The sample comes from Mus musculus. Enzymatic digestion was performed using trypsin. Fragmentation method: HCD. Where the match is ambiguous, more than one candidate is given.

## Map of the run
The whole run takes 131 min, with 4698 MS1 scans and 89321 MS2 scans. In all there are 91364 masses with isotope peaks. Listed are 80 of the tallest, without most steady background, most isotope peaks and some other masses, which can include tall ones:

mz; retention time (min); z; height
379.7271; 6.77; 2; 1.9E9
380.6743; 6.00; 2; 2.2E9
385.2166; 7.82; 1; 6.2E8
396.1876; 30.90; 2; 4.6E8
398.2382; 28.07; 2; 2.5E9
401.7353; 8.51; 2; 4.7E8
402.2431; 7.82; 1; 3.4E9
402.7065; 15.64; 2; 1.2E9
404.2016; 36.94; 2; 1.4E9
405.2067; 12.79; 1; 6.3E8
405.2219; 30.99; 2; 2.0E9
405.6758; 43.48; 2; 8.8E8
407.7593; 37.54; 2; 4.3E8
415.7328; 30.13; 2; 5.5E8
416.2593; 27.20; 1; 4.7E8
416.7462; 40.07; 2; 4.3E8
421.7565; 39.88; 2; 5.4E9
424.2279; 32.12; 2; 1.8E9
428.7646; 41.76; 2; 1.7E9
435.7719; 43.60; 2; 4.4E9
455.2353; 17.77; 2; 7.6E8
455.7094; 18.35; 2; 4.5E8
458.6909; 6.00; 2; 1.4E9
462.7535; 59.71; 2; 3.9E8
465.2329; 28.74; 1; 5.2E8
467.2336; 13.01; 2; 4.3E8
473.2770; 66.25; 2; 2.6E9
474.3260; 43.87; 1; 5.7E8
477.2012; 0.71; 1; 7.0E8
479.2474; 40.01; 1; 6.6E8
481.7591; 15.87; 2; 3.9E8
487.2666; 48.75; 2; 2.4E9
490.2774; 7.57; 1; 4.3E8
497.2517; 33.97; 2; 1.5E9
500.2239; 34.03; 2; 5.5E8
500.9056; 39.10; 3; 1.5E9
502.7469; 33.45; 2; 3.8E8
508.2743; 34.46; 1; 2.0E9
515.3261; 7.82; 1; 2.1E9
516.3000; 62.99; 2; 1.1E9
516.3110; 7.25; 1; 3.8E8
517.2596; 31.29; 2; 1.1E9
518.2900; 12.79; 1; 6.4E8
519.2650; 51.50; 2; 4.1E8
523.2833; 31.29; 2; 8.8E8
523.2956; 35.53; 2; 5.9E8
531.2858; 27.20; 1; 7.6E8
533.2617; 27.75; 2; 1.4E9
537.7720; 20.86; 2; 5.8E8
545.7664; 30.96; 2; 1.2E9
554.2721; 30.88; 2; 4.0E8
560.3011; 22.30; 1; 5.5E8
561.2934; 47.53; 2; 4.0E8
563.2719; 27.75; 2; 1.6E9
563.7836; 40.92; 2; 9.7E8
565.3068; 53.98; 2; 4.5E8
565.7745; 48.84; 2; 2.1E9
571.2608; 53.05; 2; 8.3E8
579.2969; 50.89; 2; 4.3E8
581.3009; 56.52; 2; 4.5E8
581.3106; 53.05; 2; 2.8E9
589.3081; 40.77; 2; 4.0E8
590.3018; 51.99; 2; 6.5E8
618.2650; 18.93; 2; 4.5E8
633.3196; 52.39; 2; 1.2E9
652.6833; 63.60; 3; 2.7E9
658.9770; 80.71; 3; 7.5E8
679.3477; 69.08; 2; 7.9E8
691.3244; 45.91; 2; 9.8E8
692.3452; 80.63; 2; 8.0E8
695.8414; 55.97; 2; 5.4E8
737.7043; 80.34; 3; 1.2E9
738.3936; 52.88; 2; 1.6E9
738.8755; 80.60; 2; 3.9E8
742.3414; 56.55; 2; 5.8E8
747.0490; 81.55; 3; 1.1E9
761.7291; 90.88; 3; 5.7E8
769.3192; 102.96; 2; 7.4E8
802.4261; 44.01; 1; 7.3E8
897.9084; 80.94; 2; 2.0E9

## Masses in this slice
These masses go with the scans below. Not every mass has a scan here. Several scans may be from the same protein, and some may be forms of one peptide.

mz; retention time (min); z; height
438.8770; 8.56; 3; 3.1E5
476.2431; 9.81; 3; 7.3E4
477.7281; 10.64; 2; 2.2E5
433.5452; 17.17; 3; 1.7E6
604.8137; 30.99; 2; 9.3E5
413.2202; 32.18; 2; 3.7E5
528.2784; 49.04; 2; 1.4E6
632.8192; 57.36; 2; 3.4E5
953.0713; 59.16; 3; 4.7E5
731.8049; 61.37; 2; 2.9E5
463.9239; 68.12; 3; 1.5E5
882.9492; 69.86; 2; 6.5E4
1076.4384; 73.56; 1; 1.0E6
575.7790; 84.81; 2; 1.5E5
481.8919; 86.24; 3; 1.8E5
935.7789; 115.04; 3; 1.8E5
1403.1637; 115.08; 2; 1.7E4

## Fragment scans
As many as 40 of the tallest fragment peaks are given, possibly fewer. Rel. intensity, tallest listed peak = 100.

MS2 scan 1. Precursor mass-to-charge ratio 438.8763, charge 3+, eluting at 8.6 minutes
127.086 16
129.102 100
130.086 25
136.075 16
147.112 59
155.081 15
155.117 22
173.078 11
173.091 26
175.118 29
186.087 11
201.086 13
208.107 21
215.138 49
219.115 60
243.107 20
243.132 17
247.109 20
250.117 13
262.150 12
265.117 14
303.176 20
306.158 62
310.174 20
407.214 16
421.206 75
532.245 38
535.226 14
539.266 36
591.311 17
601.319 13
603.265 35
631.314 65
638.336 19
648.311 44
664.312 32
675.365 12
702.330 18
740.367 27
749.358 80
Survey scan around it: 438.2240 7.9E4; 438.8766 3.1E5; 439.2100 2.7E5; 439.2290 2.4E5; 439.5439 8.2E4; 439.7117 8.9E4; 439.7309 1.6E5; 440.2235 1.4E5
Peaks accounted for: 175.12 y1, 262.15 y2, 603.27 y5, 702.33 y6, 243.13 b2, 539.27 y5-CH4SO, 638.34 y6-CH4SO, 215.14 a2
Plausible peptides: {"LEGGQQVGM[+15.9949]HSR": "good"}
Protein: Serine/threonine-protein kinase Nek9 (Nek9, Q8K1R7)

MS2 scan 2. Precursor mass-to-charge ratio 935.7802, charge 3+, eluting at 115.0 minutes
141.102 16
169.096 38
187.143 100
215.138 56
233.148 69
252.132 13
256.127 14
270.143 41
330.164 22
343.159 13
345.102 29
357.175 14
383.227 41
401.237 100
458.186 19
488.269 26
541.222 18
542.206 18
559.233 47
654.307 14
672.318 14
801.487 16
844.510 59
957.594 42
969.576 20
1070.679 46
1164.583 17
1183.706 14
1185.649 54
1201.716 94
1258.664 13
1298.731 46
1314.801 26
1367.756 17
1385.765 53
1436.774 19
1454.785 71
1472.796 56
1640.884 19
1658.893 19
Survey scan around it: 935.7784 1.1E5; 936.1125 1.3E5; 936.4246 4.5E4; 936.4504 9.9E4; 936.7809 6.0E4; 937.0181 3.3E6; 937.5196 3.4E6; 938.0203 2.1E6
Peaks accounted for: 1164.58 y11, 215.14 a2
Plausible peptides: {"ELENAEFIPMPDSPAPLSAAFSQSEK": "tentative"}
Protein: Serine/threonine-protein kinase Nek9 (Nek9, Q8K1R7), if the peptide is right

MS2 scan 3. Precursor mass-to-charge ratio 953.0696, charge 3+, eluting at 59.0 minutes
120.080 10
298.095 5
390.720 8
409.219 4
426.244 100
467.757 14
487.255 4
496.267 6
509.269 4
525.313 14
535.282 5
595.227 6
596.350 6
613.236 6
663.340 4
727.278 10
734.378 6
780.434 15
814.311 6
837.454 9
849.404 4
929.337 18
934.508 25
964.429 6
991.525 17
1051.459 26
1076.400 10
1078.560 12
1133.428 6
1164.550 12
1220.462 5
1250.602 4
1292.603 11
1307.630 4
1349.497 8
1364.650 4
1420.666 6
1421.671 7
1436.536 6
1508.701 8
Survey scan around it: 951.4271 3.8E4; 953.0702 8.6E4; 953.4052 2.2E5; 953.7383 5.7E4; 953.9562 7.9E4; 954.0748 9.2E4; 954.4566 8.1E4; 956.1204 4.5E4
Peaks accounted for: 426.24 y4, 525.31 y5, 596.35 y6, 780.43 y8, 390.72 y8^2, 837.45 y9, 934.51 y10, 467.76 y10^2, 991.53 y11, 496.27 y11^2, 1078.56 y12, 1250.60 y14, 1307.63 y15, 1364.65 y16, 1421.67 y17, 1508.70 y18, 298.10 b2, 613.24 b5, 727.28 b6, 814.31 b7, 929.34 b8, 1076.40 b9, 1133.43 b10, 1220.46 b11, 1349.50 b12, 1436.54 b13, 409.22 y4-NH3, 595.23 b5-H2O, 509.27 int PGPSAV, 120.08 immonium F
Plausible peptides: {"HC[+57.0215]DSINSDFGSESGGGGDSGPGPSAVPGPR": "firm"}
Protein: Serine/threonine-protein kinase Nek9 (Nek9, Q8K1R7)
Further peaks fit a co-eluting peptide: SASLQQQISDDAGATTSAR/2 at m/z 953.96, with 535.28 y5, 663.34 y7, 734.38 y8, 849.40 y9, 964.43 y10, 1051.46 y11, 1164.55 y12, 1292.60 y13, 1420.67 y14

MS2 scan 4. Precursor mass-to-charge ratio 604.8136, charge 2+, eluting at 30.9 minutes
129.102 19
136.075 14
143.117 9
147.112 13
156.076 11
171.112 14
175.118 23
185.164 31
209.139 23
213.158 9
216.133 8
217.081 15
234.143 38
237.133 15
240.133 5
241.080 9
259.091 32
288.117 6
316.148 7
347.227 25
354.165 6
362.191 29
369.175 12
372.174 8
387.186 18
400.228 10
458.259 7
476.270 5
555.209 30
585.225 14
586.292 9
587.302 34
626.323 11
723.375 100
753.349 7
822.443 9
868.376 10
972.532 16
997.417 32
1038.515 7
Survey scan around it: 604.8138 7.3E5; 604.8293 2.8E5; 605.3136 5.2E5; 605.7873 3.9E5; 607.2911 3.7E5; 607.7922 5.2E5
Peaks accounted for: 175.12 y1, 400.23 y3, 626.32 y5, 723.38 y6, 362.19 y6^2, 822.44 y7, 1038.52 y9, 171.11 b2, 387.19 b4, 240.13 b3-H2O, 369.18 b4-H2O, 143.12 a2, 288.12 int ASE, 316.15 int SEV
Plausible peptides: {"VASEVPPEPQR": "firm"}
Protein: Serine/threonine-protein kinase Nek9 (Nek9, Q8K1R7)

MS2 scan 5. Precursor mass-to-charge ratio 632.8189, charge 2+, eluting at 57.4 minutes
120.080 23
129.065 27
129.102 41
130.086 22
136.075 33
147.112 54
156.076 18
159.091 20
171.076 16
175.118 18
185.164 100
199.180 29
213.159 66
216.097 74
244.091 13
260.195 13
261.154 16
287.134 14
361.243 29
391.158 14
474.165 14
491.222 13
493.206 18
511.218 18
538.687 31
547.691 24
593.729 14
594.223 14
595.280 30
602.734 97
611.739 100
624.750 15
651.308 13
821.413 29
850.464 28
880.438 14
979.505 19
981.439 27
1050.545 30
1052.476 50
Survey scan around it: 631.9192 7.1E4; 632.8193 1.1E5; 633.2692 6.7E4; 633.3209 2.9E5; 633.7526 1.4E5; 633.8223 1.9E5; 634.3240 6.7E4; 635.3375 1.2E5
Peaks accounted for: 147.11 y1, 261.15 y2, 651.31 y5, 821.41 y7, 981.44 y8, 491.22 y8^2, 1052.48 y9, 213.16 b2, 129.10 y1-H2O, 130.09 y1-NH3, 185.16 a2, 391.16 int NEF, 120.08 immonium F
Plausible peptides: {"VLAC[+57.0215]GLNEFNK": "firm"}
Protein: Serine/threonine-protein kinase Nek9 (Nek9, Q8K1R7)
Further peaks fit a co-eluting peptide: TNAENEFVTIK/2 at m/z 633.32, with 216.10 b2, 260.20 y2, 287.13 b3, 361.24 y3, 850.46 y7, 979.51 y8, 1050.55 y9

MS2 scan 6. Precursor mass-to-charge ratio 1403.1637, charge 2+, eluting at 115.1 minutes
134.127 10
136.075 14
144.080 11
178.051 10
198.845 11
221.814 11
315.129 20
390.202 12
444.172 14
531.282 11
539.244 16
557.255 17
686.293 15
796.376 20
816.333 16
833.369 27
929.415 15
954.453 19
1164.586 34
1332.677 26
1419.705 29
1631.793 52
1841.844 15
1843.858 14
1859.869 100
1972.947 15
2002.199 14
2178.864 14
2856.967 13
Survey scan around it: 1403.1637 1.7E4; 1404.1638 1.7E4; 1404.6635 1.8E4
Peaks accounted for: 796.38 y7, 954.45 y9, 1164.59 y11, 1332.68 y13, 1419.71 y14, 1631.79 y16, 1859.87 y18, 1972.95 y19, 557.26 b5, 686.29 b6, 833.37 b7, 1841.84 y18-H2O, 539.24 b5-H2O, 816.33 b7-NH3, 929.42 b8-NH3, 315.13 int ENA, 390.20 int EFI, 444.17 int ENAE
Plausible peptides: {"ELENAEFIPMPDSPAPLSAAFSQSEK": "good"}
Protein: Serine/threonine-protein kinase Nek9 (Nek9, Q8K1R7)

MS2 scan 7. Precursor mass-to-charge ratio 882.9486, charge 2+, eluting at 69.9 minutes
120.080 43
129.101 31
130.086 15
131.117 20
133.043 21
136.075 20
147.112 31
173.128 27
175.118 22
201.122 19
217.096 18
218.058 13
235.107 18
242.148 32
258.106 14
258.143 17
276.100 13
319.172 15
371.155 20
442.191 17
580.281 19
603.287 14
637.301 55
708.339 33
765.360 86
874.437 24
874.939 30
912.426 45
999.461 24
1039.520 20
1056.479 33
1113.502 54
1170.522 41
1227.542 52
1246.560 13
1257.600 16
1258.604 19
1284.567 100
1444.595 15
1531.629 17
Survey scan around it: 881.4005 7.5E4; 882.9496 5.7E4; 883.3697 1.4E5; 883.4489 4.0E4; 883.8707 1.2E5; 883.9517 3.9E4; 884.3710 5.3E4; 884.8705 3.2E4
Peaks accounted for: 147.11 y1, 1039.52 y8, 242.15 b2, 129.10 y1-H2O, 130.09 y1-NH3, 258.14 y2-NH3, 874.44 precursor-NH3^2, 120.08 immonium F, 874.94 precursor-NH3^2 isotope
Plausible peptides: {"LQQENLQM[+15.9949]FTQLQK": "tentative"}
Protein: Serine/threonine-protein kinase Nek9 (Nek9, Q8K1R7), if the peptide is right
Further peaks fit a co-eluting peptide: FSSC[+57.0215]GGGGGSFGAGGGFGSR/2 at m/z 883.37, with 175.12 y1, 235.11 b2, 319.17 y3, 580.28 y6, 637.30 y7, 708.34 y8, 765.36 y9, 912.43 y10, 999.46 y11, 1056.48 y12, 1113.50 y13, 1170.52 y14, 1227.54 y15, 1284.57 y16, 1444.60 y17, 1531.63 y18

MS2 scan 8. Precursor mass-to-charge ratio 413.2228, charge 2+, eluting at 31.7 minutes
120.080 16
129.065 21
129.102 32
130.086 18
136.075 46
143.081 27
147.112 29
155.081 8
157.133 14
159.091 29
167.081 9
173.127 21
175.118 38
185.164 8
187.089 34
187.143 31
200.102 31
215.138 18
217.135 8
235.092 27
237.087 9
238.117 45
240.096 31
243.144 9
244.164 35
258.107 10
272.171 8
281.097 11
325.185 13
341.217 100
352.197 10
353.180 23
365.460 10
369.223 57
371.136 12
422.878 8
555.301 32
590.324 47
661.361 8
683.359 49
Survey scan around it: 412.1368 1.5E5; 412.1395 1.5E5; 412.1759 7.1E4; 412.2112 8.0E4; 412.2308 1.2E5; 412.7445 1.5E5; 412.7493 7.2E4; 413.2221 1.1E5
Peaks accounted for: 175.12 y1, 272.17 y2, 369.22 y3, 555.30 y4, 683.36 y6, 143.08 b2, 200.10 b3, 352.20 y3-NH3, 159.09 immonium W
Plausible peptides: {"AAGAWPPR": "firm"}
Protein: Serine/threonine-protein kinase Nek9 (Nek9, Q8K1R7)

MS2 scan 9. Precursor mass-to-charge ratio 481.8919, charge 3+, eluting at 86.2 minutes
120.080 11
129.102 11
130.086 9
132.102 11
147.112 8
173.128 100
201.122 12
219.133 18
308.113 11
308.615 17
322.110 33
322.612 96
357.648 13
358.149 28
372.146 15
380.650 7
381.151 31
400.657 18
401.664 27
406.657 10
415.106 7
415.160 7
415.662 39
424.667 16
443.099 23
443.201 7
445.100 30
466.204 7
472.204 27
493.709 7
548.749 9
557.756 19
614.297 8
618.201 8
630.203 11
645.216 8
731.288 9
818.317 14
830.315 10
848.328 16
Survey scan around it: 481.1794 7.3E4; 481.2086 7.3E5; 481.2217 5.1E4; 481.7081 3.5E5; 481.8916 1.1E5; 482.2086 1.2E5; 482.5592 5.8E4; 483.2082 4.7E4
Peaks accounted for: 147.11 y1, 557.76 y9^2, 614.30 y10^2, 129.10 y1-H2O, 130.09 y1-NH3, 548.75 y9-H2O^2
Plausible peptides: {"DTLPYEELQGLK plus a calcium ion in place of two protons (+37.947 Da), site not determined": "tentative"}
Protein: Serine/threonine-protein kinase Nek9 (Nek9, Q8K1R7), if the peptide is right

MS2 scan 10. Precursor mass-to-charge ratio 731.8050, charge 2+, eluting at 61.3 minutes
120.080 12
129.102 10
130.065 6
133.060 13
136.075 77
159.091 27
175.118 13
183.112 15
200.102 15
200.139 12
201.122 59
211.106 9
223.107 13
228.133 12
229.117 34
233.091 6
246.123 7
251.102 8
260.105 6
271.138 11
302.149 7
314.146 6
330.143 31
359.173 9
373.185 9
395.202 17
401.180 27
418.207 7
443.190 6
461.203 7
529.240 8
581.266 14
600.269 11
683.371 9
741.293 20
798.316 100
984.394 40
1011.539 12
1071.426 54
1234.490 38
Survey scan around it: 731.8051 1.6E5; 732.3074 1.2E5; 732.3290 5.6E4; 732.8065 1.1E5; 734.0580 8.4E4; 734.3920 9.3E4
Peaks accounted for: 175.12 y1, 395.20 y3, 581.27 y5, 741.29 y6, 798.32 y7, 984.39 y8, 1071.43 y9, 1234.49 y10, 229.12 b2, 211.11 b2-H2O, 461.20 b4-H2O, 201.12 a2, 223.11 int YS-CO, 233.09 int YS-H2O, 251.10 int YS, 136.08 immonium Y, 159.09 immonium W
Plausible peptides: {"EVYSWGC[+57.0215]GEYGR": "firm"}
Protein: Serine/threonine-protein kinase Nek9 (Nek9, Q8K1R7)

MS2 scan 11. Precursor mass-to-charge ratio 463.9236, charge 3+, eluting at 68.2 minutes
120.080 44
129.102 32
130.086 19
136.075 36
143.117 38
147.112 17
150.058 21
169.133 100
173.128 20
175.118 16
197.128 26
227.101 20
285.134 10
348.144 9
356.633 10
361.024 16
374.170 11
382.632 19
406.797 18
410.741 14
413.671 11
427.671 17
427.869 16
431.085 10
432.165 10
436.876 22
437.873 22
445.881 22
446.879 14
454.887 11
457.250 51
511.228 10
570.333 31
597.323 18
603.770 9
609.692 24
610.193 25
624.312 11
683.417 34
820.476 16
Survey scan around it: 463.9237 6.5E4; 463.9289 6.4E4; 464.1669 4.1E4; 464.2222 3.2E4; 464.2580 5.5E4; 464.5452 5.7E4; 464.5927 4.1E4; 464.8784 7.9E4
Peaks accounted for: 175.12 y1, 457.25 y4, 570.33 y5, 683.42 y6, 820.48 y7, 410.74 y7^2, 597.32 y10^2, 197.13 b2, 169.13 a2, 374.17 int PEF, 511.23 int PEFH, 624.31 int PEFHL, 120.08 immonium F
Plausible peptides: {"PVPEFHLLPGQR": "firm"}
Protein: Tyrosine-protein kinase Lyn (Lyn, P25911)

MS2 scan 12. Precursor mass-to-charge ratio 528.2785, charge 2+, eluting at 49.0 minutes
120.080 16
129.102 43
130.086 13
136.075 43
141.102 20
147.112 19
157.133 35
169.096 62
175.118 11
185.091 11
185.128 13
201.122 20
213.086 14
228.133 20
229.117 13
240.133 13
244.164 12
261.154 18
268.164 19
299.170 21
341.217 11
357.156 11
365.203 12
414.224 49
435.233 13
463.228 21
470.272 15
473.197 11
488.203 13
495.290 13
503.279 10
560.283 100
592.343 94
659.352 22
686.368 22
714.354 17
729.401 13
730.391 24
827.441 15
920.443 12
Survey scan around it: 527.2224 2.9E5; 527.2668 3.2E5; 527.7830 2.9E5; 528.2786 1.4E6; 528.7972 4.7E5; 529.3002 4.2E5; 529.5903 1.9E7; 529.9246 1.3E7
Peaks accounted for: 147.11 y1, 463.23 y4, 560.28 y5, 659.35 y6, 730.39 y7, 827.44 y8, 414.22 y8^2, 229.12 b2, 129.10 y1-H2O, 130.09 y1-NH3, 201.12 a2, 268.16 int PAV, 357.16 int VPC[+57.0215]
Plausible peptides: {"LDPAVPC[+57.0215]VGK": "firm"}
Protein: Serine/threonine-protein kinase Nek9 (Nek9, Q8K1R7)

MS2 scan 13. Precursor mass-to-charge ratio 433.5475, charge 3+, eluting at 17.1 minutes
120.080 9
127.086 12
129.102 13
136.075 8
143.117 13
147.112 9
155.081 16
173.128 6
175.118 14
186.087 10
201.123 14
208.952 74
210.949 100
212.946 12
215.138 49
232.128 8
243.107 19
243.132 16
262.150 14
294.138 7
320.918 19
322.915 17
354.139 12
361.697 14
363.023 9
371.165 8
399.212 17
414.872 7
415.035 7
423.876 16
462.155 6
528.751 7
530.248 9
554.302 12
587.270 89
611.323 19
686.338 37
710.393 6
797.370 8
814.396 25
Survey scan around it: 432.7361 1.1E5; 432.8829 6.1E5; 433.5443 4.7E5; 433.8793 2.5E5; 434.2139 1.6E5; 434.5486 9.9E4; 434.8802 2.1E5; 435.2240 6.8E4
Compared with scan 1, this peptide measures about 15.99 Da lighter. The peaks in common include scan 1's b2, y1 and y2. Moved by the same mass: that scan's y5 to 587.27, y6 to 686.34.
Peaks accounted for: 175.12 y1, 262.15 y2, 399.21 y3, 530.25 y4, 587.27 y5, 294.14 y5^2, 686.34 y6, 814.40 y7, 528.75 y10^2, 243.13 b2, 797.37 y7-NH3, 215.14 a2, 243.11 int GGQ, 371.17 int GGQQ
Plausible peptides: {"LEGGQQVGMHSR": "firm"}
Protein: Serine/threonine-protein kinase Nek9 (Nek9, Q8K1R7)

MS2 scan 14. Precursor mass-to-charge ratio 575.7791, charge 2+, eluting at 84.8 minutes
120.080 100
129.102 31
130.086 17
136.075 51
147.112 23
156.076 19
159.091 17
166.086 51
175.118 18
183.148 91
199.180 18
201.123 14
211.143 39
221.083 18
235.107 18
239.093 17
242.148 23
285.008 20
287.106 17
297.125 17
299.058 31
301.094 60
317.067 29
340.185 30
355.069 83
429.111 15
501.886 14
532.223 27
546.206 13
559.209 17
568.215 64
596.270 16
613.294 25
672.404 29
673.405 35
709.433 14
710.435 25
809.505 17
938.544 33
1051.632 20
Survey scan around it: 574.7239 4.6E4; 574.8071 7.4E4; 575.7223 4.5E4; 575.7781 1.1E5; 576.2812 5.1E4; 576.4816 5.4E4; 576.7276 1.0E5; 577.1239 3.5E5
Peaks accounted for: 166.09 y1, 297.13 y2, 242.15 b2, 613.29 b5, 596.27 b5-NH3, 120.08 immonium F
Plausible peptides: {"LQQENLQMF": "fair"}
Protein: Serine/threonine-protein kinase Nek9 (Nek9, Q8K1R7), if the peptide is right

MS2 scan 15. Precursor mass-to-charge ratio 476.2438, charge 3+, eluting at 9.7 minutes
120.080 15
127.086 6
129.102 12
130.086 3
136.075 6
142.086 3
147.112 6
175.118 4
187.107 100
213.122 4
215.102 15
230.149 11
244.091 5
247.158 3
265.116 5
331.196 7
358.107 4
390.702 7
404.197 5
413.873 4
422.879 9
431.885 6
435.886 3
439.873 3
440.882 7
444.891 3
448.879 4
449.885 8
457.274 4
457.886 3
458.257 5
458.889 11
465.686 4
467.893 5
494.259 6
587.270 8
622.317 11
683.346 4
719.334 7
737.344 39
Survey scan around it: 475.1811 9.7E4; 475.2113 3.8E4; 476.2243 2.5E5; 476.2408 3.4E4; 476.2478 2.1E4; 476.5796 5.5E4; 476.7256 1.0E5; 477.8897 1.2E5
Peaks accounted for: 175.12 y1, 587.27 y5
Plausible peptides: {"KLEGGQQVGMHSR": "tentative"}
Protein: Serine/threonine-protein kinase Nek9 (Nek9, Q8K1R7), if the peptide is right

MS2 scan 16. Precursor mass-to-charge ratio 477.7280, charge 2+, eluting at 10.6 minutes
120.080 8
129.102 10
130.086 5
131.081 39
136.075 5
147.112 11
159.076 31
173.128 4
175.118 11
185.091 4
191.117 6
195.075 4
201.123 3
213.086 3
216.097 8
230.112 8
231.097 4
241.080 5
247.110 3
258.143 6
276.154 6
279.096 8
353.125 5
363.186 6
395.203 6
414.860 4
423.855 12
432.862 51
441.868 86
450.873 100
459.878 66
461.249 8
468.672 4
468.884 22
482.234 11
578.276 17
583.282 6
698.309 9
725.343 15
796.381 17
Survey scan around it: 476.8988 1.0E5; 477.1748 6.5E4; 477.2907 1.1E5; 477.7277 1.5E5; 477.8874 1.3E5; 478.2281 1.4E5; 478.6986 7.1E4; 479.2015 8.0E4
Peaks accounted for: 147.11 y1, 276.15 y2, 363.19 y3, 578.28 y5, 725.34 y6, 796.38 y7, 159.08 b2, 230.11 b3, 129.10 y1-H2O, 130.09 y1-NH3, 258.14 y2-H2O, 131.08 a2, 120.08 immonium F
Plausible peptides: {"SAAFSQSEK": "firm"}
Protein: Serine/threonine-protein kinase Nek9 (Nek9, Q8K1R7)

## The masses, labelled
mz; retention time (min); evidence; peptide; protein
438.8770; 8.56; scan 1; LEGGQQVGM[+15.9949]HSR; Nek9
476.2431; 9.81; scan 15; KLEGGQQVGMHSR (uncertain); Nek9, if the peptide is right
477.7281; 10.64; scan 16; SAAFSQSEK; Nek9
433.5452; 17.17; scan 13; LEGGQQVGMHSR; Nek9
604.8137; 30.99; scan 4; VASEVPPEPQR; Nek9
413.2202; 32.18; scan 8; AAGAWPPR; Nek9
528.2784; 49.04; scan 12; LDPAVPC[+57.0215]VGK; Nek9
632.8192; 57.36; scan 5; VLAC[+57.0215]GLNEFNK; Nek9
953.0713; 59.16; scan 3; HC[+57.0215]DSINSDFGSESGGGGDSGPGPSAVPGPR; Nek9
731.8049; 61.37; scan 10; EVYSWGC[+57.0215]GEYGR; Nek9
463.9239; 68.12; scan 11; PVPEFHLLPGQR; Lyn
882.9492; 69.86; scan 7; LQQENLQM[+15.9949]FTQLQK (uncertain); Nek9, if the peptide is right
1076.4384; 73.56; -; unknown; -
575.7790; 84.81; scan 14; LQQENLQMF (uncertain); Nek9, if the peptide is right
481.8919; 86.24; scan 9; DTLPYEELQGLK, carrying a calcium ion in place of two protons (+37.947 Da) at an undetermined site (only a guess); Nek9, if the peptide is right
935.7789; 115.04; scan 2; ELENAEFIPMPDSPAPLSAAFSQSEK (uncertain); Nek9, if the peptide is right
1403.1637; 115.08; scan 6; ELENAEFIPMPDSPAPLSAAFSQSEK; Nek9

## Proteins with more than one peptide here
- Scans 1, 3, 4, 5, 6, 8, 10, 12, 13 and 16: 9 peptides of Serine/threonine-protein kinase Nek9 (Nek9, Q8K1R7). These scans cover residues 10-39, 500-511, 553-563, 822-847, 860-888 and 939-950 of its 984 residues. Scans 2, 7, 9, 14 and 15 may belong here too.